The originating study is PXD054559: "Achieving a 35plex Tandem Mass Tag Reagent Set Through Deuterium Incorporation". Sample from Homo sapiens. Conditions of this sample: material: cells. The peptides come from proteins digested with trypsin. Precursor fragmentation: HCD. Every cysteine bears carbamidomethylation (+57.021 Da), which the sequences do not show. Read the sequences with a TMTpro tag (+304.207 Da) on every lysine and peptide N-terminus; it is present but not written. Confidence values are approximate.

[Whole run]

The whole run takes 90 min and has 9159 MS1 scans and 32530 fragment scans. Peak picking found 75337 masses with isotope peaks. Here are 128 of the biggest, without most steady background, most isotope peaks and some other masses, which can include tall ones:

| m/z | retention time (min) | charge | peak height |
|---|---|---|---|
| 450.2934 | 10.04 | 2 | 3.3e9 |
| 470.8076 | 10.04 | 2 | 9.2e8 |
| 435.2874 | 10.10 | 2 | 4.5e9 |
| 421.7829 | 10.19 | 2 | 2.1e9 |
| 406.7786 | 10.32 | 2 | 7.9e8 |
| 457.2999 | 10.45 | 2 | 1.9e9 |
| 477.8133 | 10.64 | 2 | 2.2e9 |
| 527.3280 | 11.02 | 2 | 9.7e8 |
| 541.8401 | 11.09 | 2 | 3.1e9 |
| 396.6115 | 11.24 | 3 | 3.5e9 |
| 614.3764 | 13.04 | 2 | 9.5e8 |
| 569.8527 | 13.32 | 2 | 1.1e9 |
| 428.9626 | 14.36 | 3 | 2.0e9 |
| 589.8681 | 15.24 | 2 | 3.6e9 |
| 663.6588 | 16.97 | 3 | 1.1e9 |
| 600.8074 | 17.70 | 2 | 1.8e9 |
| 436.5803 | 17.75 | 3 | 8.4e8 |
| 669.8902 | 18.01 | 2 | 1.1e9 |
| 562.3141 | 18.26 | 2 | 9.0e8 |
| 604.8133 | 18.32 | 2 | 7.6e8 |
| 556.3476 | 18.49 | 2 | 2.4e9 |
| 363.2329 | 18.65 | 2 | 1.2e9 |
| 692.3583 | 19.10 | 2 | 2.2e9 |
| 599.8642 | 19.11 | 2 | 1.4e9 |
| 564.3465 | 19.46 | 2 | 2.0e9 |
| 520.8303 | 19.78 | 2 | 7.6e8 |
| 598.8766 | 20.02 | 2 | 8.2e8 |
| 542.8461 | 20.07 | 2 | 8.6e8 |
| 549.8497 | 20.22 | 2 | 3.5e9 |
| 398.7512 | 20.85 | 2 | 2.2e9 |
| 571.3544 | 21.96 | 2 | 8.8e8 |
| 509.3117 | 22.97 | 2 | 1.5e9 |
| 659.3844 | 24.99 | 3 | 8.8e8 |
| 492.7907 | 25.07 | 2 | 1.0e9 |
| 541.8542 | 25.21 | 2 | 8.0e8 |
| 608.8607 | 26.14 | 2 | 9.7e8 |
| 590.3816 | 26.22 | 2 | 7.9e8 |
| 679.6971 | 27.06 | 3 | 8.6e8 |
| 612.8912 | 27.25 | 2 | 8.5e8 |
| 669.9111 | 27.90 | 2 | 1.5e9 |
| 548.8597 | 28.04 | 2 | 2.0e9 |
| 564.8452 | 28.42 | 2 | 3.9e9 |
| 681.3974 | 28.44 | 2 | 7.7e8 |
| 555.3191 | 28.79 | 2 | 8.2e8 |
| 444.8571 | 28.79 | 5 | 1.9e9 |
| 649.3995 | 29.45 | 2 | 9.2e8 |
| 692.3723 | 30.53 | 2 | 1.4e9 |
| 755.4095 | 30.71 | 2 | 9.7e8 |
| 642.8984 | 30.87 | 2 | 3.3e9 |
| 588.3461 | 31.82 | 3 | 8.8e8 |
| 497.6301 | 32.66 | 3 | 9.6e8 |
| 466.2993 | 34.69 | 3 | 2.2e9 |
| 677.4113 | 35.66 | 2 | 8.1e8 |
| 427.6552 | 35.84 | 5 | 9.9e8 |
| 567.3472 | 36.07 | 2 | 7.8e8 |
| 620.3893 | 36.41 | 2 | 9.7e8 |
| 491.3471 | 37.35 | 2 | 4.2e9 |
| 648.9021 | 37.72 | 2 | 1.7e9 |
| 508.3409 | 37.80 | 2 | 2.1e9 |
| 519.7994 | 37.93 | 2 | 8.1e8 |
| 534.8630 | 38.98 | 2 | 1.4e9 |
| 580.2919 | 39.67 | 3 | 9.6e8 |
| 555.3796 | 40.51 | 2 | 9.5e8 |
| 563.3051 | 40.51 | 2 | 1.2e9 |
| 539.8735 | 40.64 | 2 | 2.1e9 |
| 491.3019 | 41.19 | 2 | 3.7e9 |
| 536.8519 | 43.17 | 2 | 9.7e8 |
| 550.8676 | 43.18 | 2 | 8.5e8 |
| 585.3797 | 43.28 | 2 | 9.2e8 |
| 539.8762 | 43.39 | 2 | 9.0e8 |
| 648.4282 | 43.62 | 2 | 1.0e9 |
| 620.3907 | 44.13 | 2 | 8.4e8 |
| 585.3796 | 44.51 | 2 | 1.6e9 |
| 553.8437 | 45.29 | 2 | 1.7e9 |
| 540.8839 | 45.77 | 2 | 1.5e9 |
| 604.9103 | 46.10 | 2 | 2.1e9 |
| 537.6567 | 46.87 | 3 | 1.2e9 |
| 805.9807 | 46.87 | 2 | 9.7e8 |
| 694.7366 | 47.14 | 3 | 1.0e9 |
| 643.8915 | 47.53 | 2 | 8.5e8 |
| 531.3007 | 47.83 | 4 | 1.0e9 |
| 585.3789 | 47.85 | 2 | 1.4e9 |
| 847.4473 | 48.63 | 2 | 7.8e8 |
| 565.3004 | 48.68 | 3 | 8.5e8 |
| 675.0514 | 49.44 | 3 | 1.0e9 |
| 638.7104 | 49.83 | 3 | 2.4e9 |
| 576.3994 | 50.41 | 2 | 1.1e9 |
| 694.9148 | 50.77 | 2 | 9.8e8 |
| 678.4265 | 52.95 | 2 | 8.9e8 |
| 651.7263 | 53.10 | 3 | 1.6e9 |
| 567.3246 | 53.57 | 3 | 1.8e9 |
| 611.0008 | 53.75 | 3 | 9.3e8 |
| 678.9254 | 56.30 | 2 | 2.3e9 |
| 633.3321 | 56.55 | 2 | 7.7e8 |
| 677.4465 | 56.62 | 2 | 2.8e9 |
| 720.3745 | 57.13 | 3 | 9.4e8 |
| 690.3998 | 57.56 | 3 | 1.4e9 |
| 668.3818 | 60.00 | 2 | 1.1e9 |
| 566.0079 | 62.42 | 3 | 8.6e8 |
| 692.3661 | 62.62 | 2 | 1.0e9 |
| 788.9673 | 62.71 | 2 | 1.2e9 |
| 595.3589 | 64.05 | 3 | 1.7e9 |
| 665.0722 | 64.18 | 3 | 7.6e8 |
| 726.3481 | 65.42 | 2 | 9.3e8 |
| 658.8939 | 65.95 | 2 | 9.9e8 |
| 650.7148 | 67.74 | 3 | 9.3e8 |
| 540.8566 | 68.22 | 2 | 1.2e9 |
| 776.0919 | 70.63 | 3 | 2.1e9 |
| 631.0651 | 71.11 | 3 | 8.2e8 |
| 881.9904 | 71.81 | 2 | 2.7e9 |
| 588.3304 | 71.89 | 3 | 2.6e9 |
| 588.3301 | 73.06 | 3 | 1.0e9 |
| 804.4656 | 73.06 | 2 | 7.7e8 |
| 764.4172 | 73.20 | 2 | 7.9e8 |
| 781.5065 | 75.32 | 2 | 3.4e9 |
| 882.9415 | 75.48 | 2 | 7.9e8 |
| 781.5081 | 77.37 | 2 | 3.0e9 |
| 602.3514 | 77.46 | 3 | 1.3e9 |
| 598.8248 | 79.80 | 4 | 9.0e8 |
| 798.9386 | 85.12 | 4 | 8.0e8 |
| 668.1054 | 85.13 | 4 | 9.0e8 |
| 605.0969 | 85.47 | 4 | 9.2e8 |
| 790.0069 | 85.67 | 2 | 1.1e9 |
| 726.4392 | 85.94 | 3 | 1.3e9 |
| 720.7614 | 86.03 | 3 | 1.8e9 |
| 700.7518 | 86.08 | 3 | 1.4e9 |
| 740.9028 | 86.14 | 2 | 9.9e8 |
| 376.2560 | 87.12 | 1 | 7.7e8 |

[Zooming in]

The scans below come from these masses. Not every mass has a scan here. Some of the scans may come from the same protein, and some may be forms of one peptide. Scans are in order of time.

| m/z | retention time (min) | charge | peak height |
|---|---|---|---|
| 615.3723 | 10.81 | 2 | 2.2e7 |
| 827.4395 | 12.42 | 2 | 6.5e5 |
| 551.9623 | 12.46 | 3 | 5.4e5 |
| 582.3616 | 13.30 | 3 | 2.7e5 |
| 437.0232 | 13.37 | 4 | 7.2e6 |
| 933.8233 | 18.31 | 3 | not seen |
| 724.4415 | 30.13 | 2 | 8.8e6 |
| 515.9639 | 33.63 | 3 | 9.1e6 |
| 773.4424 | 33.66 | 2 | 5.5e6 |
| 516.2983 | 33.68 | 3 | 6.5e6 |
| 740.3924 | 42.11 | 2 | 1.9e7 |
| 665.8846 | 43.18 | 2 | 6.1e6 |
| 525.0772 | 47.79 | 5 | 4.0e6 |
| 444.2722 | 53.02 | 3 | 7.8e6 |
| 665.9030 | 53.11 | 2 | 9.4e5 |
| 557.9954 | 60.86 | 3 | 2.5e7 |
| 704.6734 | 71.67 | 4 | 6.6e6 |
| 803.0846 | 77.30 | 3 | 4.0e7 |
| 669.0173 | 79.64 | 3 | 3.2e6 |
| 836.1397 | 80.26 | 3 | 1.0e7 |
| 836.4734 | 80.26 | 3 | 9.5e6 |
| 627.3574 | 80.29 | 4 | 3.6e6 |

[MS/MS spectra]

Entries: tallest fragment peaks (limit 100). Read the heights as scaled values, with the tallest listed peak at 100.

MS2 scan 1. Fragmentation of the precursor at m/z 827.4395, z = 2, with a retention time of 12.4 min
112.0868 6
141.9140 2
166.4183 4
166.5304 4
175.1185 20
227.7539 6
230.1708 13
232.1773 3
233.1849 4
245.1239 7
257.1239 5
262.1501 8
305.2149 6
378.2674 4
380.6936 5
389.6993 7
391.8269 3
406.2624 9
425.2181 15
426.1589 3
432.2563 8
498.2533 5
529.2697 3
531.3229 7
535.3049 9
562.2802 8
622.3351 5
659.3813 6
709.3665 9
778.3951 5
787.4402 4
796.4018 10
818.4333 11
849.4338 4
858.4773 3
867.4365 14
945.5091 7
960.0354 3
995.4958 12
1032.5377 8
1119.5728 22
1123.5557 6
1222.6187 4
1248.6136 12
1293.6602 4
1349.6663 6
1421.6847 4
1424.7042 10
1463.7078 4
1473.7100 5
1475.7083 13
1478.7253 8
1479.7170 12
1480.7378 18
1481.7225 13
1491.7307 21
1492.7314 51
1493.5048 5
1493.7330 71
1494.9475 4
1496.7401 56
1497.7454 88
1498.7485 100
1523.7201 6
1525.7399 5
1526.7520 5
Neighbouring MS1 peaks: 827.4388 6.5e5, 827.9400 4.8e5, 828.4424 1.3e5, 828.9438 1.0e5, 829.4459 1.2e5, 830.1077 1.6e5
Matched peaks:
m/z 112.0868: imm R-NH3
m/z 175.1185: y1
m/z 245.1239: y2-NH3
m/z 262.1501: y2
m/z 305.2149: cleaved tag
m/z 378.2674: a1
m/z 406.2624: b1
m/z 432.2563: y4
m/z 531.3229: y5
m/z 535.3049: b2
m/z 622.3351: b3
m/z 659.3813: y6
m/z 709.3665: b4
m/z 778.3951: b5-H2O
m/z 787.4402: y7
m/z 796.4018: b5
m/z 818.4333: p-H2O++
m/z 858.4773: y8
m/z 867.4365: b6
m/z 945.5091: y9
m/z 995.4958: b7
m/z 1032.5377: y10
m/z 1119.5728: y11
m/z 1123.5557: b8
m/z 1222.6187: b9
m/z 1248.6136: y12
m/z 1293.6602: b10
Putative peptide: TESSSAQQVAVSR (confident, 99%)
Protein: Bromodomain-containing protein 2 (BRD2, P25440)

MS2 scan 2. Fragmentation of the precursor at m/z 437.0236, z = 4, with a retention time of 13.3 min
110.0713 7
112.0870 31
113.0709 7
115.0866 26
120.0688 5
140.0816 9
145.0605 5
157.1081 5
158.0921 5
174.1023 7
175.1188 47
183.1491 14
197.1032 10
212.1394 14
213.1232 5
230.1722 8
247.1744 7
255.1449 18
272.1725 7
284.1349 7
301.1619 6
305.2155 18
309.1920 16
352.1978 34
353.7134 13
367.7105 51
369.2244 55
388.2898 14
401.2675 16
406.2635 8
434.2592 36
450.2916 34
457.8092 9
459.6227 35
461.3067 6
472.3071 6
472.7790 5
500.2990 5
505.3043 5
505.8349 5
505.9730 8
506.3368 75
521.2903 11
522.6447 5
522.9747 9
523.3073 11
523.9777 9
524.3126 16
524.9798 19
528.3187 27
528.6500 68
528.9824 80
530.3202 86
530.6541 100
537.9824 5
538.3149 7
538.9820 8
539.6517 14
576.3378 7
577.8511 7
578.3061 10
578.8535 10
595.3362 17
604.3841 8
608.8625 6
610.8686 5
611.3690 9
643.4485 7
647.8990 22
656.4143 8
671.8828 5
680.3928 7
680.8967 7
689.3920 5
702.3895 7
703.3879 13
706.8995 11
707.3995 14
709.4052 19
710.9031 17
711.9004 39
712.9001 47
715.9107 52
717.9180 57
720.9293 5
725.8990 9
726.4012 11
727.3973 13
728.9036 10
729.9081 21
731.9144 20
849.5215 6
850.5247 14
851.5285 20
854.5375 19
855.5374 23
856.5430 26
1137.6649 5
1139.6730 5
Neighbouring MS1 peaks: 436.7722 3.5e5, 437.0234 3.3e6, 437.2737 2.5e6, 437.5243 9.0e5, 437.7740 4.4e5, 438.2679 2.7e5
Matched peaks:
m/z 112.0870: imm R-NH3
m/z 157.1081: y1-H2O
m/z 158.0921: y1-NH3
m/z 175.1188: y1
m/z 255.1449: y2-NH3
m/z 272.1725: y2
m/z 301.1619: internal SGR
m/z 305.2155: cleaved tag
m/z 352.1978: y3-NH3
m/z 367.7105: b4++
m/z 369.2244: y3
m/z 401.2675: y4++
m/z 406.2635: a1
m/z 434.2592: b1
m/z 457.8092: y5++
m/z 459.6227: b7+++
m/z 472.7790: b6++
m/z 506.3368: y6++
m/z 521.2903: b2
m/z 578.3061: b3
m/z 604.3841: y8-NH3++
m/z 643.4485: internal PIK
m/z 647.8990: y9-NH3++
m/z 656.4143: y9++
Putative peptide: ESGRPIKPPR (confident, 99%)
Protein: Bromodomain-containing protein 2 (BRD2, P25440)

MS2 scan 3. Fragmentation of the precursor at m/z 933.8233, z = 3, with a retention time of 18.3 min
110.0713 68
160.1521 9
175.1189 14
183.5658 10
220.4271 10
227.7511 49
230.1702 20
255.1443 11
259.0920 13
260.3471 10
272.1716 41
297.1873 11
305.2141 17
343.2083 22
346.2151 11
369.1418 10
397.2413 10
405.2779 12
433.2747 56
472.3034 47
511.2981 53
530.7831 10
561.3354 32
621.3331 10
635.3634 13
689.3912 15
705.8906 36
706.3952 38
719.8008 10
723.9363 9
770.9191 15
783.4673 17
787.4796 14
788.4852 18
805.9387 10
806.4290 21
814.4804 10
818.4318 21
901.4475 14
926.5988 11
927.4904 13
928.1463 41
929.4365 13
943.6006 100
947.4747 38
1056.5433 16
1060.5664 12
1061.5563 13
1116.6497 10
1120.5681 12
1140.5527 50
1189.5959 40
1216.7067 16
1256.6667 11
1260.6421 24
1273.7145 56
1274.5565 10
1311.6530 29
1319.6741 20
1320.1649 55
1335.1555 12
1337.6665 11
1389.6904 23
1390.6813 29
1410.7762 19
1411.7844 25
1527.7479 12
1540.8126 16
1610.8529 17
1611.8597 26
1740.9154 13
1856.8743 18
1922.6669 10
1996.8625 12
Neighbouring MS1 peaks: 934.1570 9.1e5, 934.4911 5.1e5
Matched peaks:
m/z 110.0713: imm H
m/z 175.1189: y1
m/z 255.1443: y2-NH3
m/z 259.0920: internal EE
m/z 272.1716: y2
m/z 305.2141: cleaved tag
m/z 343.2083: y3
m/z 405.2779: a1
m/z 433.2747: b1
m/z 472.3034: y6++
m/z 511.2981: y5
m/z 561.3354: b2
m/z 689.3912: b3
m/z 705.8906: y11++
m/z 706.3952: y11++ isotope
m/z 805.9387: y13++
m/z 818.4318: b4
m/z 928.1463: p-NH3+++
m/z 943.6006: y6
m/z 947.4747: b5
m/z 1060.5664: b6
m/z 1189.5959: b7
m/z 1216.7067: y9
m/z 1260.6421: b8
m/z 1273.7145: y10
m/z 1389.6904: b9
m/z 1410.7762: y11
m/z 1411.7844: y11 isotope
m/z 1610.8529: y13
m/z 1611.8597: y13 isotope
m/z 1856.8743: b14
Putative peptide: QQQEELEAEHGTGDKPAAPR (confident, 99%)
Protein: Bystin (BYSL, Q13895)

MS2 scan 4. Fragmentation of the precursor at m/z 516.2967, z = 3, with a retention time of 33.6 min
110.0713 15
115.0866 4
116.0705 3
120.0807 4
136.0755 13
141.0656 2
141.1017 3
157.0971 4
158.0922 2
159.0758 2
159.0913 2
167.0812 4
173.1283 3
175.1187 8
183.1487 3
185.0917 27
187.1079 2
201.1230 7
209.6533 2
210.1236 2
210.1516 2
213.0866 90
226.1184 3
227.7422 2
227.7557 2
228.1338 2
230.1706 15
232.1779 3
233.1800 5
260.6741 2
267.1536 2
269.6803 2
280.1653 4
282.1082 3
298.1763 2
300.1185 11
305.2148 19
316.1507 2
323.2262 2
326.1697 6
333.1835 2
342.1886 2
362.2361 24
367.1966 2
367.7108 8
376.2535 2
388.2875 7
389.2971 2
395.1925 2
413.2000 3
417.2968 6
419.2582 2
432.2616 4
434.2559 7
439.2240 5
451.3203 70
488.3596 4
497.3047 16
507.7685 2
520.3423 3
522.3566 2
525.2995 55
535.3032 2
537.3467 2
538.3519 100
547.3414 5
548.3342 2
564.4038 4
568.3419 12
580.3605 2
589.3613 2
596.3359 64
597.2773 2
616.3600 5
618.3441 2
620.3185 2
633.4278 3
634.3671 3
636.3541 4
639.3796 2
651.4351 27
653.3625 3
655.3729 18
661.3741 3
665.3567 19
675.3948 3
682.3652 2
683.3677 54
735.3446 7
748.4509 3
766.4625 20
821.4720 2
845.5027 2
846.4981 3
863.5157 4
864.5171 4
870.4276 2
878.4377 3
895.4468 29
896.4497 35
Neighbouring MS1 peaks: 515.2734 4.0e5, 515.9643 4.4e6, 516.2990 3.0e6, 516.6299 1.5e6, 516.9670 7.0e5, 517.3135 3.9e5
Matched peaks:
m/z 136.0755: imm Y
m/z 141.0656: internal AS-H2O
m/z 157.0971: internal SP-CO
m/z 159.0758: internal AS
m/z 167.0812: internal SP-H2O
m/z 173.1283: internal LS-CO
m/z 185.0917: internal SP
m/z 201.1230: internal LS
m/z 213.0866: internal PD
m/z 260.6741: y2-H2O++
m/z 269.6803: y2++
m/z 282.1082: internal SPD-H2O
m/z 300.1185: internal SPD
m/z 305.2148: cleaved tag
m/z 316.1507: internal DLS
m/z 326.1697: internal PDL
m/z 362.2361: b1
m/z 413.2000: internal SPDL
m/z 432.2616: y5++
m/z 451.3203: y1
m/z 497.3047: a2
m/z 520.3423: y2-H2O
m/z 525.2995: b2
m/z 538.3519: y2
m/z 568.3419: a3
m/z 596.3359: b3
m/z 633.4278: y3-H2O
m/z 651.4351: y3
m/z 655.3729: a4
m/z 665.3567: b4-H2O
m/z 683.3677: b4
m/z 748.4509: y4-H2O
m/z 766.4625: y4
m/z 845.5027: y5-H2O
m/z 863.5157: y5
m/z 864.5171: y5 isotope
m/z 895.4468: b6
m/z 896.4497: b6 isotope
Putative peptide: GYASPDLSK via the M+1 peak (confident, 99%)
Protein: RAF proto-oncogene serine/threonine-protein kinase (RAF1, P04049)

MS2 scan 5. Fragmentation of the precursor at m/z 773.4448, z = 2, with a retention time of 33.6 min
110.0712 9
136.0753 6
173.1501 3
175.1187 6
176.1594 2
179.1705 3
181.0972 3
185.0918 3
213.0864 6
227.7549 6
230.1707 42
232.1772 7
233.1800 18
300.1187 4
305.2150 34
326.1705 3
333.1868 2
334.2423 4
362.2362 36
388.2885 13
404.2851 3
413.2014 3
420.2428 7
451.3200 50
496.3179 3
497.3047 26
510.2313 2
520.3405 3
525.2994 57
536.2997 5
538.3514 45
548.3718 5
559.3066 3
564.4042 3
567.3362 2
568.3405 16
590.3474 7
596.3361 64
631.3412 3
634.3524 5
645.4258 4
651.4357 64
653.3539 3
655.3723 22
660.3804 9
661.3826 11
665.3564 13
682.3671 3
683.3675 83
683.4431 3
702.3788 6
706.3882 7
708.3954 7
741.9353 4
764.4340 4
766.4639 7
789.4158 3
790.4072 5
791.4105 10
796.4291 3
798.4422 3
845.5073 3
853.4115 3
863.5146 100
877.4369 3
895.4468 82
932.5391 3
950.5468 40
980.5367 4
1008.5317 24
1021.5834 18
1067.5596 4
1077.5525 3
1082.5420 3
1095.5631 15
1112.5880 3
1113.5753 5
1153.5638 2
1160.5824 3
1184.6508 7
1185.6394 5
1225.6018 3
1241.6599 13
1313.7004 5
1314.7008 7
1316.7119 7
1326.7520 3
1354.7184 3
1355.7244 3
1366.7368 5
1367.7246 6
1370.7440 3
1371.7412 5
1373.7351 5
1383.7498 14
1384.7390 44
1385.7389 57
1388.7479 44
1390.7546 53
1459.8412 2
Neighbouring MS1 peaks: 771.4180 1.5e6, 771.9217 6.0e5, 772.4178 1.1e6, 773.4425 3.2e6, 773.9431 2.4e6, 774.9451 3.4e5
Matched peaks:
m/z 136.0753: imm Y
m/z 185.0918: internal SP
m/z 213.0864: internal PD
m/z 300.1187: internal SPD
m/z 305.2150: cleaved tag
m/z 326.1705: internal PDL
m/z 334.2423: a1
m/z 362.2362: b1
m/z 413.2014: internal SPDL
m/z 451.3200: y1
m/z 497.3047: a2
m/z 520.3405: y2-H2O
m/z 525.2994: b2
m/z 538.3514: y2
m/z 568.3405: a3
m/z 596.3361: b3
m/z 651.4357: y3
m/z 655.3723: a4
m/z 665.3564: b4-H2O
m/z 683.3675: b4
m/z 764.4340: p-H2O++
m/z 766.4639: y4
m/z 845.5073: y5-H2O
m/z 863.5146: y5
m/z 877.4369: b6-H2O
m/z 895.4468: b6
m/z 932.5391: y6-H2O
m/z 950.5468: y6
m/z 980.5367: a7
m/z 1008.5317: b7
m/z 1021.5834: y7
m/z 1077.5525: b8-H2O
m/z 1095.5631: b8
m/z 1184.6508: y8
Putative peptide: GYASPDLSK (confident, 99%)
Protein: RAF proto-oncogene serine/threonine-protein kinase (RAF1, P04049)

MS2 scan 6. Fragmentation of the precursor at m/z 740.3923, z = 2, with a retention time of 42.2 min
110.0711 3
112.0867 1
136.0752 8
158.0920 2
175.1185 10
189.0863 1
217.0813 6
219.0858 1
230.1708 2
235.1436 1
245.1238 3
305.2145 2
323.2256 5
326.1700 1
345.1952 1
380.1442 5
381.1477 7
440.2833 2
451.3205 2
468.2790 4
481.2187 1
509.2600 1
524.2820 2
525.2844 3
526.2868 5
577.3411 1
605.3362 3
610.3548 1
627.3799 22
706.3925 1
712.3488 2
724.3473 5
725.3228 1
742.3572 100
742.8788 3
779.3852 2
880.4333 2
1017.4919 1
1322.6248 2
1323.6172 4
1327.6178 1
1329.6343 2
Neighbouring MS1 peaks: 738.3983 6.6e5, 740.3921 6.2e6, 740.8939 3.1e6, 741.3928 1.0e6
Matched peaks: nothing assigned
Putative peptide: unidentified

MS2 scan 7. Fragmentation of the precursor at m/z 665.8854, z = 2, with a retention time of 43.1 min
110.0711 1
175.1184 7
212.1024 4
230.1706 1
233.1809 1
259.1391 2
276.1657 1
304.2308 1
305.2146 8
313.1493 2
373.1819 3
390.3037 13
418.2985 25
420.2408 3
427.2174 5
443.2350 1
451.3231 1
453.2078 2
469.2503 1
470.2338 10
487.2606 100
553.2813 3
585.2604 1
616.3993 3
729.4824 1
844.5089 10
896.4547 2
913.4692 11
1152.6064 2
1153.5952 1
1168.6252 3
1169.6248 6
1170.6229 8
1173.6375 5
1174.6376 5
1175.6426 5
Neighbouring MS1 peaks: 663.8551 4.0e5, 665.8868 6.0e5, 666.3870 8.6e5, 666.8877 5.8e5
Matched peaks:
m/z 175.1184: y1
m/z 212.1024: internal PN
m/z 259.1391: y2-NH3
m/z 276.1657: y2
m/z 305.2146: cleaved tag
m/z 313.1493: internal PNT
m/z 373.1819: y3-NH3
m/z 390.3037: a1
m/z 418.2985: b1
m/z 427.2174: internal PTID
m/z 469.2503: y4-H2O
m/z 470.2338: y4-NH3
m/z 487.2606: y4
m/z 585.2604: y5-NH3
m/z 616.3993: b3
m/z 729.4824: b4
m/z 844.5089: b5
m/z 913.4692: y8
Putative peptide: LPTIDPNTR (confident, 99%)
Protein: GTP-binding protein 4 (GTPBP4, Q9BZE4)

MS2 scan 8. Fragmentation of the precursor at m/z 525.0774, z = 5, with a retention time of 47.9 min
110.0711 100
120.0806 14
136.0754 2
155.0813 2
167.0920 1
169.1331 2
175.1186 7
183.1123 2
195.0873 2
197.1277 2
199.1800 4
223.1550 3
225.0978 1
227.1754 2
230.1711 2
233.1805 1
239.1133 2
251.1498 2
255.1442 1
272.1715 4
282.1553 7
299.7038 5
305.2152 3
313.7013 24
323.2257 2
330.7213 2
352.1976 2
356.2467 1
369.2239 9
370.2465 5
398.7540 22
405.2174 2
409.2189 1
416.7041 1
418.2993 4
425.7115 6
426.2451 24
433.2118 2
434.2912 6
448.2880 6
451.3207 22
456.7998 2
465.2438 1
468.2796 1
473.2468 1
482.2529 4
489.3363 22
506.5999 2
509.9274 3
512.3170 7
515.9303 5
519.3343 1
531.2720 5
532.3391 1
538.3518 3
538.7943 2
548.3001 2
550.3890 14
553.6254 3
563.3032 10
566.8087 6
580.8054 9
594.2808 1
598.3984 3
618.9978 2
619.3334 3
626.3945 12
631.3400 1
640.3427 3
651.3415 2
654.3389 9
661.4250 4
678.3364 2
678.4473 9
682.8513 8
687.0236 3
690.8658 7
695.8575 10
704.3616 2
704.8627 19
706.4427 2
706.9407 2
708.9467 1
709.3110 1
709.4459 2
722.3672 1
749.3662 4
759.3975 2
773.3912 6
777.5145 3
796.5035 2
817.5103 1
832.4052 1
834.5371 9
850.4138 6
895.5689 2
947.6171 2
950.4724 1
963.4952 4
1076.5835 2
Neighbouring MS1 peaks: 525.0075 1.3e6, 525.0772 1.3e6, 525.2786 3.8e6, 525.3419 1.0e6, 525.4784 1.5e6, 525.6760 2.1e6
Matched peaks:
m/z 110.0711: imm H
m/z 120.0806: imm F
m/z 155.0813: internal GP
m/z 167.0920: internal HG-CO
m/z 169.1331: internal PV-CO
m/z 175.1186: y1
m/z 195.0873: internal HG
m/z 197.1277: internal PV
m/z 199.1800: internal LL-CO
m/z 223.1550: internal HL-CO
m/z 227.1754: internal LL
m/z 239.1133: internal TH
m/z 251.1498: internal HL
m/z 255.1442: y2-NH3
m/z 272.1715: y2
m/z 282.1553: y5++
m/z 305.2152: cleaved tag
m/z 352.1976: y3-NH3
m/z 369.2239: y3
m/z 405.2174: y11+++
m/z 409.2189: y4-NH3
m/z 416.7041: y8-H2O++
m/z 425.7115: y8++
m/z 426.2451: y4
m/z 433.2118: b4++
m/z 465.2438: b1
m/z 473.2468: y9-H2O++
m/z 482.2529: y9++
m/z 515.9303: b10+++
m/z 531.2720: b6++
m/z 538.7943: y10++
m/z 553.6254: b11+++
m/z 563.3032: y5
m/z 580.8054: b7++
m/z 594.2808: b2
m/z 654.3389: b8++
m/z 678.3364: y6
m/z 687.0236: b15+++
m/z 695.8575: b9-H2O++
m/z 704.8627: b9++
m/z 709.3110: b3
m/z 749.3662: y7
m/z 773.3912: b10++
m/z 832.4052: y8-H2O
m/z 850.4138: y8
m/z 963.4952: y9
m/z 1076.5835: y10
Putative peptide: CEDRPVVFTHLLTADHGPPR (confident, 99%)
Protein: UPF0598 protein C8orf82 (C8orf82, Q6P1X6)
Probably co-isolated: LAHLGVQVK, charge 3, m/z 525.01; its peaks: y1 451.3207, b2 489.3363, y2 550.3890, b3 626.3945, y3 678.4473, y4 777.5145, b5 796.5035, y5 834.5371, b6 895.5689, y6 947.6171

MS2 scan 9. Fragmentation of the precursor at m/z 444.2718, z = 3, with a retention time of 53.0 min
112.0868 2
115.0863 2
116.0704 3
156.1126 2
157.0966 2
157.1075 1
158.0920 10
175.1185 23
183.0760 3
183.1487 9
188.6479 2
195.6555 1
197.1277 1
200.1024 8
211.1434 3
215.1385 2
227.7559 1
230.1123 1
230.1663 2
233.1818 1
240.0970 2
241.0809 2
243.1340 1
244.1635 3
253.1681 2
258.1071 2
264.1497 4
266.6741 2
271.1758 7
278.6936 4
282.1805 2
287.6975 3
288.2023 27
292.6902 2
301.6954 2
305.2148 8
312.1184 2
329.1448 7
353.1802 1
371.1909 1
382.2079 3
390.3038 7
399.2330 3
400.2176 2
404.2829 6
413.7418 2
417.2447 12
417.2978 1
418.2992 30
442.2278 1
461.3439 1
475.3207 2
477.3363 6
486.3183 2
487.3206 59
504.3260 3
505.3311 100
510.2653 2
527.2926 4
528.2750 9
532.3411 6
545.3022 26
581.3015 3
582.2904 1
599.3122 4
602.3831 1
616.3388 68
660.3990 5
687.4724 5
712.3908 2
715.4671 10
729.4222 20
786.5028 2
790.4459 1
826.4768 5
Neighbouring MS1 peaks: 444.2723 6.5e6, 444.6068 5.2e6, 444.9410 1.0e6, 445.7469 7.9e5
Matched peaks:
m/z 112.0868: imm R-NH3
m/z 157.1075: y1-H2O
m/z 158.0920: y1-NH3
m/z 175.1185: y1
m/z 183.1487: internal PL-CO
m/z 200.1024: internal AQ
m/z 211.1434: internal PL
m/z 215.1385: internal EL-CO
m/z 230.1123: internal QE-CO
m/z 240.0970: internal QE-H2O
m/z 243.1340: internal EL
m/z 258.1071: internal QE
m/z 264.1497: y4-H2O++
m/z 271.1758: y2-NH3
m/z 282.1805: internal PLA
m/z 288.2023: y2
m/z 305.2148: cleaved tag
m/z 329.1448: internal AQE
m/z 353.1802: internal QEL-H2O
m/z 371.1909: internal QEL
m/z 390.3038: a1
m/z 399.2330: y3-H2O
m/z 400.2176: y3-NH3
m/z 413.7418: y7++
m/z 417.2447: y3
m/z 418.2992: b1
m/z 442.2278: internal LAQE
m/z 477.3363: a2
m/z 487.3206: b2-H2O
m/z 505.3311: b2
m/z 527.2926: y4-H2O
m/z 528.2750: y4-NH3
m/z 545.3022: y4
m/z 599.3122: y5-NH3
m/z 602.3831: b3
m/z 616.3388: y5
m/z 687.4724: a4
m/z 712.3908: y6-NH3
m/z 715.4671: b4
m/z 729.4222: y6
m/z 786.5028: b5
m/z 826.4768: y7
Putative peptide: LSPLAQELR (confident, 99%)
Protein: Apolipoprotein A-I (APOA1, P15497, Bos taurus), a common contaminant

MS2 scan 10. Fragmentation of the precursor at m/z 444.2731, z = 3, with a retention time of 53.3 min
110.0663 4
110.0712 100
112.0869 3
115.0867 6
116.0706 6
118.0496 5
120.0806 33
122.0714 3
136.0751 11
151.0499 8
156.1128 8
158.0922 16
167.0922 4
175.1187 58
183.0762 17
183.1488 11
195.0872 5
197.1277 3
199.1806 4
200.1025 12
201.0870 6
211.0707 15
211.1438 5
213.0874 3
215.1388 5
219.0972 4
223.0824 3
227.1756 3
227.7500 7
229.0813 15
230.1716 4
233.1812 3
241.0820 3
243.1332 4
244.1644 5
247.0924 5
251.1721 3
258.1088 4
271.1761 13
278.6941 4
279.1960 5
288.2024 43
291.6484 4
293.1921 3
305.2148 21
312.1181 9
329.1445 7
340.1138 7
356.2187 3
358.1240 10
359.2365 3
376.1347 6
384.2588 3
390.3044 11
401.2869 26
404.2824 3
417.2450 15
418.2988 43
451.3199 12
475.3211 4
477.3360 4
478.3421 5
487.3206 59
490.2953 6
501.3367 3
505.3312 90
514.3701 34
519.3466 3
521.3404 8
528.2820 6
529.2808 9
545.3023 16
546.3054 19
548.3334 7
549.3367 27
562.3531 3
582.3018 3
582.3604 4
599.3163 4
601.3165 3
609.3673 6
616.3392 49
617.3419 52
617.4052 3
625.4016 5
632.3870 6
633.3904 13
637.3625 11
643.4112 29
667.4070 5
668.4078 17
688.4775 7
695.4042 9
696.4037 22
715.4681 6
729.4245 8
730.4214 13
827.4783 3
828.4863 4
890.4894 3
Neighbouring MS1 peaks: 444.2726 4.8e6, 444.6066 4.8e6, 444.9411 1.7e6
The same precursor as scan 9 and at about the same time. The peaks in common include that scan's b2, b4, y1, y2, y3, y4, y5 and y6.
Matched peaks:
m/z 112.0869: imm R-NH3
m/z 158.0922: y1-NH3
m/z 175.1187: y1
m/z 271.1761: y2-NH3
m/z 288.2024: y2
m/z 305.2148: cleaved tag
m/z 329.1445: internal AQE
m/z 390.3044: a1
m/z 417.2450: y3
m/z 418.2988: b1
m/z 477.3360: a2
m/z 487.3206: b2-H2O
m/z 505.3312: b2
m/z 528.2820: y4-NH3
m/z 545.3023: y4
m/z 599.3163: y5-NH3
m/z 616.3392: y5
m/z 715.4681: b4
m/z 729.4245: y6
Putative peptide: LSPLAQELR (confident, 99%)
Protein: Apolipoprotein A-I (APOA1, P15497, Bos taurus), a common contaminant

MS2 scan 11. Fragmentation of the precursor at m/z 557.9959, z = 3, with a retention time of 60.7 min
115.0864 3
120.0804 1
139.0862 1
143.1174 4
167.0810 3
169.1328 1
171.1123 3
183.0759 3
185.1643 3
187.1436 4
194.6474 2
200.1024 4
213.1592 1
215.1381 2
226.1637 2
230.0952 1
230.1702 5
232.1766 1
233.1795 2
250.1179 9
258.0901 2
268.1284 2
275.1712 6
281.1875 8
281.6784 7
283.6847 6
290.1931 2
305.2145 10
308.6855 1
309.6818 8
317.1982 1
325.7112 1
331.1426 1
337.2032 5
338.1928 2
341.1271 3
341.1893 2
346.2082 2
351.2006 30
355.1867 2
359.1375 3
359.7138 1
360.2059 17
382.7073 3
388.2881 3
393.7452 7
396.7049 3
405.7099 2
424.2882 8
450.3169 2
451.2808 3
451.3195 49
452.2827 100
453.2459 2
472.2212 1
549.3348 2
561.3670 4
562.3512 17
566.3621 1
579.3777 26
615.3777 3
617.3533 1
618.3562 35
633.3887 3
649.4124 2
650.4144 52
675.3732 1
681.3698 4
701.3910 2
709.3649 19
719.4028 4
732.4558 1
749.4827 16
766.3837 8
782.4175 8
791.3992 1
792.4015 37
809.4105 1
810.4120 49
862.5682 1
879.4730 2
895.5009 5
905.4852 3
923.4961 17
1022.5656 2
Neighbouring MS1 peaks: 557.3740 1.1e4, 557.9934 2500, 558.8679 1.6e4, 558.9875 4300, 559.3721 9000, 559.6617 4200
Matched peaks:
m/z 120.0804: imm F
m/z 143.1174: internal VA-CO
m/z 171.1123: internal VA
m/z 185.1643: internal LV-CO
m/z 187.1436: internal TL-CO
m/z 200.1024: internal AQ
m/z 213.1592: internal LV
m/z 215.1381: internal TL
m/z 226.1637: y1++
m/z 230.0952: internal PC-CO
m/z 258.0901: internal PC
m/z 281.6784: y2-NH3++
m/z 290.1931: y2++
m/z 305.2145: cleaved tag
m/z 317.1982: y3-NH3++
m/z 325.7112: y3++
m/z 341.1271: internal PCT-H2O
m/z 359.1375: internal PCT
m/z 424.2882: a1
m/z 451.3195: y1
m/z 452.2827: b1
m/z 472.2212: internal PCTL
m/z 549.3348: b2
m/z 561.3670: y2-H2O
m/z 562.3512: y2-NH3
m/z 579.3777: y2
m/z 633.3887: y3-NH3
m/z 650.4144: y3
m/z 681.3698: a3
m/z 709.3649: b3
m/z 732.4558: y4-NH3
m/z 749.4827: y4
m/z 782.4175: a4
m/z 792.4015: b4-H2O
m/z 810.4120: b4
m/z 862.5682: y5
m/z 895.5009: a5
m/z 905.4852: b5-H2O
m/z 923.4961: b5
m/z 1022.5656: b6
Putative peptide: FPCTLVAQK (confident, 99%)
Protein: Inosine triphosphate pyrophosphatase (ITPA, Q9BY32)

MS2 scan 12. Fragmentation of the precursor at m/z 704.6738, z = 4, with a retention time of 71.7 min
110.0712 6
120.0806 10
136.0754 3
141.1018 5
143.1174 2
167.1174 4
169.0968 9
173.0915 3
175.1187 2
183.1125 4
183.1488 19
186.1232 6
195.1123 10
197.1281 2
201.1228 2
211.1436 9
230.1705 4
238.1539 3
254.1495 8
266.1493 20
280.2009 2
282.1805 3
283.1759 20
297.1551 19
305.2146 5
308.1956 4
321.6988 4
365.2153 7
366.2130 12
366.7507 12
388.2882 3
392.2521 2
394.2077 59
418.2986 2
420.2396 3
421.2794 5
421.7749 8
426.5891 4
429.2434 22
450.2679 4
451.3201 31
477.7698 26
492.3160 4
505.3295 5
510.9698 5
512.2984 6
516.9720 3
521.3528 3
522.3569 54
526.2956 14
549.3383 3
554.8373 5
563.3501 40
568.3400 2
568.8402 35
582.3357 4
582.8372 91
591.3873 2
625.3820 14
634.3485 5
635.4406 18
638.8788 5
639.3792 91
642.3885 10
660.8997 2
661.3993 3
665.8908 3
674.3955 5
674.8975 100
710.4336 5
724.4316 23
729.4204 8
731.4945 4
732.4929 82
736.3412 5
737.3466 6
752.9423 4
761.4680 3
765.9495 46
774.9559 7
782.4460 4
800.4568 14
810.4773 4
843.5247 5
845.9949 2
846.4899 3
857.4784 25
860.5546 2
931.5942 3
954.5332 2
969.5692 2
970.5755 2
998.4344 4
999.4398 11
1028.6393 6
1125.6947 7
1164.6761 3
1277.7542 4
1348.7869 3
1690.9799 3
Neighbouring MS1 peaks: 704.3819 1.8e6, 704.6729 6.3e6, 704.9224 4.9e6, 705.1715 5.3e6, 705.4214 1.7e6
Matched peaks:
m/z 110.0712: imm H
m/z 141.1018: internal AP-CO
m/z 167.1174: internal PP-CO
m/z 169.0968: internal AP
m/z 173.0915: internal TA
m/z 183.1125: internal VT-H2O
m/z 183.1488: internal PL-CO
m/z 195.1123: internal PP
m/z 201.1228: internal VT
m/z 211.1436: internal PL
m/z 266.1493: internal APP
m/z 282.1805: internal PLA
m/z 297.1551: internal PAQ
m/z 305.2146: cleaved tag
m/z 308.1956: internal PPL
m/z 321.6988: b3++
m/z 365.2153: b4++
m/z 366.7507: y4++
m/z 394.2077: internal PPAQ
m/z 420.2396: b6-H2O++
m/z 421.2794: internal PPLL
m/z 429.2434: b6++
m/z 451.3201: y1
m/z 477.7698: b7++
m/z 492.3160: internal PPLLA
m/z 505.3295: b2
m/z 522.3569: y2
m/z 526.2956: b8++
m/z 554.8373: y8-NH3++
m/z 563.3501: y8++
m/z 582.8372: b9++
m/z 591.3873: internal PPLLAV
m/z 635.4406: y3
m/z 639.3792: b10++
m/z 642.3885: b3
m/z 665.8908: b11-H2O++
m/z 674.8975: b11++
m/z 724.4316: b12++
m/z 729.4204: b4
m/z 732.4929: y4
m/z 765.9495: b13-H2O++
m/z 774.9559: b13++
m/z 782.4460: b5-H2O
m/z 800.4568: b5
m/z 810.4773: b14++
m/z 843.5247: y5-NH3
m/z 845.9949: b15++
m/z 846.4899: b15++ isotope
m/z 857.4784: b6
m/z 860.5546: y5
m/z 931.5942: y6
m/z 954.5332: b7
m/z 1028.6393: y7
m/z 1125.6947: y8
m/z 1164.6761: b9
m/z 1277.7542: b10
m/z 1348.7869: b11
m/z 1690.9799: b15
Putative peptide: SLHSAGPPLLAVTAAPPAQPLAK (confident, 99%)
Protein: Bromodomain-containing protein 2 (BRD2, P25440)

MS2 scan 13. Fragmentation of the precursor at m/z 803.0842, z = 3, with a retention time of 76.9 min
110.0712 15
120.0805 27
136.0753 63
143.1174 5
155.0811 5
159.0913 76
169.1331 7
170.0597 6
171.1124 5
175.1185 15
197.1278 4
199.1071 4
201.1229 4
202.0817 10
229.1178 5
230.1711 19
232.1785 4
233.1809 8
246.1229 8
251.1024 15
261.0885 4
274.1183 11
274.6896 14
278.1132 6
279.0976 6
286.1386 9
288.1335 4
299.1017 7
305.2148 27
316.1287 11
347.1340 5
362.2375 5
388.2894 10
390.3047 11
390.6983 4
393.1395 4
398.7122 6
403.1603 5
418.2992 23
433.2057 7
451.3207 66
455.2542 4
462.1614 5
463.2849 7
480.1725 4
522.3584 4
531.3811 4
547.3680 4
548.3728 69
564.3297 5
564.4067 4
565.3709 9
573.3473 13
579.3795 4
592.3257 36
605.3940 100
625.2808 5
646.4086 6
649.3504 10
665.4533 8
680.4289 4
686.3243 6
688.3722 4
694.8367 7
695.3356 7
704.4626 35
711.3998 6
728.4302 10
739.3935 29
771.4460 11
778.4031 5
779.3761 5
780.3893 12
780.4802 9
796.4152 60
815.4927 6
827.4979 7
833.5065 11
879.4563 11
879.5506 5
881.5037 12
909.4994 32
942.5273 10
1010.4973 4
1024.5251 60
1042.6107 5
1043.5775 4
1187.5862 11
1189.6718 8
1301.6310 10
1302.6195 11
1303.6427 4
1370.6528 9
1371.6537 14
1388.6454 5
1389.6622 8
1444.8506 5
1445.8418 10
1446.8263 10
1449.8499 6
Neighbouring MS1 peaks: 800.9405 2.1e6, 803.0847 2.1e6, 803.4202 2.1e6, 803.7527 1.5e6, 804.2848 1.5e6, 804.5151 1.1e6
Matched peaks:
m/z 120.0805: imm F
m/z 136.0753: imm Y
m/z 143.1174: internal GI-CO
m/z 155.0811: internal GP
m/z 159.0913: imm W
m/z 171.1124: internal GI
m/z 201.1229: internal ID-CO
m/z 202.0817: internal NS
m/z 229.1178: internal ID
m/z 246.1229: internal SW-CO
m/z 251.1024: internal DY-CO
m/z 274.1183: internal SW
m/z 274.6896: y2++
m/z 278.1132: internal YN
m/z 279.0976: internal DY
m/z 286.1386: internal GID
m/z 288.1335: internal WE-CO
m/z 305.2148: cleaved tag
m/z 316.1287: internal WE
m/z 362.2375: b1
m/z 393.1395: internal DYN
m/z 403.1603: internal SWE
m/z 433.2057: internal FGID
m/z 451.3207: y1
m/z 463.2849: b2
m/z 480.1725: internal DYNS
m/z 548.3728: y2
m/z 564.3297: a3
m/z 592.3257: b3
m/z 605.3940: y3
m/z 704.4626: y4
m/z 711.3998: a4
m/z 739.3935: b4
m/z 778.4031: b5-H2O
m/z 796.4152: b5
m/z 815.4927: y5-H2O
m/z 833.5065: y5
m/z 881.5037: a6
m/z 909.4994: b6
m/z 1024.5251: b7
m/z 1187.5862: b8
m/z 1301.6310: b9
m/z 1370.6528: b10-H2O
m/z 1371.6537: b10-H2O isotope
Putative peptide: GTEFGIDYNSWEVGPK (confident, 99%)
Protein: Protein AAR2 homolog (AAR2, Q9Y312)

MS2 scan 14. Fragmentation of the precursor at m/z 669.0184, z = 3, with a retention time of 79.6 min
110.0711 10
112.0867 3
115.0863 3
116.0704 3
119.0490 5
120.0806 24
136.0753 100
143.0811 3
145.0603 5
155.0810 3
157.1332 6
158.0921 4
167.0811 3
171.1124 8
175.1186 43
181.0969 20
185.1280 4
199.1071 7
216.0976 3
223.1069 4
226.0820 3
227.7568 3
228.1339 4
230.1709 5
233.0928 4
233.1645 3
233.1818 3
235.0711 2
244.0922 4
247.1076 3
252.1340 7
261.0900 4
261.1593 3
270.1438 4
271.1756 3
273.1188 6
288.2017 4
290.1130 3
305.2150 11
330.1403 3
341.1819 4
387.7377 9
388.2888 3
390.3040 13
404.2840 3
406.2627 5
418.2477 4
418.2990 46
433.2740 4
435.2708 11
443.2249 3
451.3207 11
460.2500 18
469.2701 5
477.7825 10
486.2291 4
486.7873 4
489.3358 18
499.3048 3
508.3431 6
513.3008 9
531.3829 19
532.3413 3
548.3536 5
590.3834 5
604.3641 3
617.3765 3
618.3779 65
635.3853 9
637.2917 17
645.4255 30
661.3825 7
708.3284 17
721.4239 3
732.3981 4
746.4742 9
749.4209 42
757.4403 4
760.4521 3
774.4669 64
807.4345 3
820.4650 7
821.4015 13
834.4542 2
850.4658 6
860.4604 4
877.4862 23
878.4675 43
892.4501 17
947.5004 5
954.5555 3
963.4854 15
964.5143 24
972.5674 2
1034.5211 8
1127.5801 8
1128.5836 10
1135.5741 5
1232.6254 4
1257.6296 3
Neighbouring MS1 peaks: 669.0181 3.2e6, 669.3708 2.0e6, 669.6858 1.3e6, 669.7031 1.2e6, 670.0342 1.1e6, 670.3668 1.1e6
Matched peaks:
m/z 112.0867: imm R-NH3
m/z 120.0806: imm F
m/z 136.0753: imm Y
m/z 145.0603: internal SG
m/z 158.0921: y1-NH3
m/z 175.1186: y1
m/z 216.0976: internal SGA
m/z 233.0928: internal EM-CO
m/z 233.1645: internal IF-CO
m/z 261.0900: internal EM
m/z 261.1593: internal IF
m/z 271.1756: y2-NH3
m/z 273.1188: internal ANS
m/z 288.2017: y2
m/z 305.2150: cleaved tag
m/z 330.1403: internal SGAN
m/z 390.3040: a1
m/z 418.2477: y3-NH3
m/z 418.2990: b1
m/z 435.2708: y3
m/z 489.3358: b2
m/z 548.3536: y4
m/z 590.3834: a3
m/z 617.3765: y5-H2O
m/z 618.3779: b3
m/z 635.3853: y5
m/z 721.4239: a4
m/z 732.3981: y6-NH3
m/z 749.4209: b4
m/z 820.4650: y7
m/z 850.4658: a5
m/z 877.4862: y8
m/z 878.4675: b5
m/z 947.5004: y9-NH3
m/z 964.5143: y9
m/z 1127.5801: y10
m/z 1128.5836: y10 isotope
Putative peptide: IAEMEYSGANSIFLR (confident, 99%)
Protein: Bystin (BYSL, Q13895)

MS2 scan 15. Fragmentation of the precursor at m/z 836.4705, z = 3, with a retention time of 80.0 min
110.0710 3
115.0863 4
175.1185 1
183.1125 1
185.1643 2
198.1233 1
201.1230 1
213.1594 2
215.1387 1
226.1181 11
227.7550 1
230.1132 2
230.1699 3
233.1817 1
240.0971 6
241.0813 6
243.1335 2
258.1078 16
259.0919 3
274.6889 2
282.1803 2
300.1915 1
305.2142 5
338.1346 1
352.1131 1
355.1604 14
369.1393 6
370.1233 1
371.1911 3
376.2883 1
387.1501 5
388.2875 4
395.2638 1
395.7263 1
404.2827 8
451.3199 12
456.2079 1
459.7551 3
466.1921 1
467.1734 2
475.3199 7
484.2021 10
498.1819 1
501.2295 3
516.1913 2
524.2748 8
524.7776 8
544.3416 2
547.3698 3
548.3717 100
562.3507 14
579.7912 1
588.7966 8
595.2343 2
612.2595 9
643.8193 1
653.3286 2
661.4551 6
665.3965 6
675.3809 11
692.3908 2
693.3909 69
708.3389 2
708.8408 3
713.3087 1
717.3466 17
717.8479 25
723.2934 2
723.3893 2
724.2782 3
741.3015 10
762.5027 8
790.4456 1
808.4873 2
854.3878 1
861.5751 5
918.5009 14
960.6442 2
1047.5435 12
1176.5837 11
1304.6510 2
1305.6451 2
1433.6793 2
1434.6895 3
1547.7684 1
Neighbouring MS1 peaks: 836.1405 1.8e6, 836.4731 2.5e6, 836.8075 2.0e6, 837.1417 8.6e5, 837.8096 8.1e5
Matched peaks:
m/z 183.1125: internal VT-H2O
m/z 185.1643: internal LV-CO
m/z 198.1233: internal PQ-CO
m/z 201.1230: internal VT
m/z 213.1594: internal LV
m/z 215.1387: internal TI
m/z 226.1181: internal PQ
m/z 230.1132: internal QE-CO
m/z 240.0971: internal QE-H2O
m/z 241.0813: internal EE-H2O
m/z 243.1335: internal EL
m/z 258.1078: internal QE
m/z 259.0919: internal EE
m/z 274.6889: y2++
m/z 282.1803: internal VVT-H2O
m/z 300.1915: internal VVT
m/z 305.2142: cleaved tag
m/z 355.1604: internal PQE
m/z 369.1393: internal QEE-H2O
m/z 371.1911: internal QEL
m/z 376.2883: a1
m/z 387.1501: internal QEE
m/z 404.2827: b1
m/z 451.3199: y1
m/z 475.3199: b2
m/z 484.2021: internal PQEE
m/z 516.1913: internal EEQE
m/z 544.3416: b3-H2O
m/z 548.3717: y2
m/z 562.3507: b3
m/z 612.2595: internal PQEEQ
m/z 661.4551: y3
m/z 665.3965: a4
m/z 675.3809: b4-H2O
m/z 693.3909: b4
m/z 741.3015: internal PQEEQE
m/z 762.5027: y4
m/z 790.4456: b5
m/z 861.5751: y5
m/z 918.5009: b6
m/z 960.6442: y6
m/z 1047.5435: b7
m/z 1176.5837: b8
m/z 1304.6510: b9
m/z 1305.6451: b9 isotope
m/z 1433.6793: b10
m/z 1434.6895: b10 isotope
Putative peptide: VASMPQEEQELVVTIPK via the M+1 peak (likely, 70%) / VASMPQEEQ[+0.9840]ELVVTIPK (unlikely, 15%) / other (unlikely, 15%)
Protein: Bromodomain-containing protein 2 (BRD2, P25440)

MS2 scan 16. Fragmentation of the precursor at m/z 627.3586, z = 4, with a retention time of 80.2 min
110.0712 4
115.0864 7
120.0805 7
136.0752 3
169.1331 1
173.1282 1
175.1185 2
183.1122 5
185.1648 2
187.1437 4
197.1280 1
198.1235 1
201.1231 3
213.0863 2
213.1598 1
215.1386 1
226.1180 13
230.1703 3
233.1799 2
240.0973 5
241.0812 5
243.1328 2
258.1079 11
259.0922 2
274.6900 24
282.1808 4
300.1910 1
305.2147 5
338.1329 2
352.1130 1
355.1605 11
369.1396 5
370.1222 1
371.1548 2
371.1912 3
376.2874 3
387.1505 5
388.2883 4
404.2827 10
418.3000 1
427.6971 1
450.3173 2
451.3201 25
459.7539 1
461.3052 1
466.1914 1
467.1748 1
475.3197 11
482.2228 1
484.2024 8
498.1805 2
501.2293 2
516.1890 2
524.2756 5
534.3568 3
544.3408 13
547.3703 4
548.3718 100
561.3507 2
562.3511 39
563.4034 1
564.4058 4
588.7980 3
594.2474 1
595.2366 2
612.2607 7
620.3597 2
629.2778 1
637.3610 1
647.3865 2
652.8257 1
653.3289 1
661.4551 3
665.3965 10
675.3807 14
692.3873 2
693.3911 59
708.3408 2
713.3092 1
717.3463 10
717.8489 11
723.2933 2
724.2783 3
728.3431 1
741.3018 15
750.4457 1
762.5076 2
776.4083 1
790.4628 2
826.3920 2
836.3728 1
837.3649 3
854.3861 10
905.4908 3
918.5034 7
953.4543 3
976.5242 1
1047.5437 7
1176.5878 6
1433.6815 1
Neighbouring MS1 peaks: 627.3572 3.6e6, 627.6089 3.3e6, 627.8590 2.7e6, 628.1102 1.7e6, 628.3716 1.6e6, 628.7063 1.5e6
Matched peaks:
m/z 173.1282: internal VT-CO
m/z 183.1122: internal VT-H2O
m/z 185.1648: internal LV-CO
m/z 187.1437: internal TI-CO
m/z 197.1280: internal TI-H2O
m/z 198.1235: internal PQ-CO
m/z 201.1231: internal VT
m/z 213.1598: internal LV
m/z 215.1386: internal TI
m/z 226.1180: internal PQ
m/z 240.0973: internal QE-H2O
m/z 241.0812: internal EE-H2O
m/z 243.1328: internal EL
m/z 258.1079: internal QE
m/z 259.0922: internal EE
m/z 274.6900: y2++
m/z 282.1808: internal VVT-H2O
m/z 300.1910: internal VVT
m/z 305.2147: cleaved tag
m/z 355.1605: internal PQE
m/z 369.1396: internal QEE-H2O
m/z 371.1912: internal QEL
m/z 376.2874: a1
m/z 387.1505: internal QEE
m/z 404.2827: b1
m/z 451.3201: y1
m/z 475.3197: b2
m/z 484.2024: internal PQEE
m/z 516.1890: internal EEQE
m/z 534.3568: a3
m/z 544.3408: b3-H2O
m/z 548.3718: y2
m/z 562.3511: b3
m/z 612.2607: internal PQEEQ
m/z 661.4551: y3
m/z 665.3965: a4
m/z 675.3807: b4-H2O
m/z 693.3911: b4
m/z 741.3018: internal PQEEQE
m/z 762.5076: y4
m/z 918.5034: b6
m/z 1047.5437: b7
m/z 1176.5878: b8
m/z 1433.6815: b10
Putative peptide: VASMPQEEQELVVTIPK (confident, 99%)
Protein: Bromodomain-containing protein 2 (BRD2, P25440)

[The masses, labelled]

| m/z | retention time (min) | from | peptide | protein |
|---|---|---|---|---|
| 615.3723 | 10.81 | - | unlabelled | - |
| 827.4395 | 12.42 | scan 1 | TESSSAQQVAVSR | BRD2 |
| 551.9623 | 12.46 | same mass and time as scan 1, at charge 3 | TESSSAQQVAVSR | BRD2 |
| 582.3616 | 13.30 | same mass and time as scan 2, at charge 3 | ESGRPIKPPR | BRD2 |
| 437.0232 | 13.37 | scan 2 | ESGRPIKPPR | BRD2 |
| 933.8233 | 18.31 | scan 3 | QQQEELEAEHGTGDKPAAPR | BYSL |
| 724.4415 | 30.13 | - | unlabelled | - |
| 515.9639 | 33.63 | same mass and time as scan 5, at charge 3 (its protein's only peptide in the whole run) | GYASPDLSK | RAF1 (rests on one peptide) |
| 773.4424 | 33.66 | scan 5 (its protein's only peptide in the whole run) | GYASPDLSK | RAF1 (rests on one peptide) |
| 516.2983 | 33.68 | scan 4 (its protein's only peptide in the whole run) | GYASPDLSK via the M+1 peak | RAF1 (rests on one peptide) |
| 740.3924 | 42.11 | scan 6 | unlabelled | - |
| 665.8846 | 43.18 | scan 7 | LPTIDPNTR | GTPBP4 |
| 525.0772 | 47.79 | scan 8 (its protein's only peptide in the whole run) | CEDRPVVFTHLLTADHGPPR | C8orf82 (rests on one peptide) |
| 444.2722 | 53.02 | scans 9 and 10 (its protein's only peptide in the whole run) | LSPLAQELR | APOA1 of Bos taurus, a contaminant (rests on one peptide) |
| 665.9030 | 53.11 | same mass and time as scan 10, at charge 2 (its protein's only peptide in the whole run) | LSPLAQELR | APOA1 of Bos taurus, a contaminant (rests on one peptide) |
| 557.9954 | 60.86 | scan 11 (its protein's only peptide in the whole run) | FPCTLVAQK | ITPA (rests on one peptide) |
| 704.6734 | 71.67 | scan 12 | SLHSAGPPLLAVTAAPPAQPLAK | BRD2 |
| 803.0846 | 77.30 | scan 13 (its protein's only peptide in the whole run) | GTEFGIDYNSWEVGPK | AAR2 (rests on one peptide) |
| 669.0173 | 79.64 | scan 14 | IAEMEYSGANSIFLR | BYSL |
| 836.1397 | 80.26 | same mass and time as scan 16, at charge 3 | VASMPQEEQELVVTIPK | BRD2 |
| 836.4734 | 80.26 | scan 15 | VASMPQEEQELVVTIPK via the M+1 peak (uncertain) | BRD2 |
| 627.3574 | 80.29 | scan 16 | VASMPQEEQELVVTIPK | BRD2 |

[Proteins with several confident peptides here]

- Scans 1, 2, 12, 15 and 16: 4 peptides of Bromodomain-containing protein 2 (BRD2, P25440). These scans cover residues 177-193, 253-275, 319-328 and 761-773 of its 801 residues.
- Scans 3 and 14: 2 peptides of Bystin (BYSL, Q13895). These scans cover residues 64-83 and 329-343 of its 437 residues.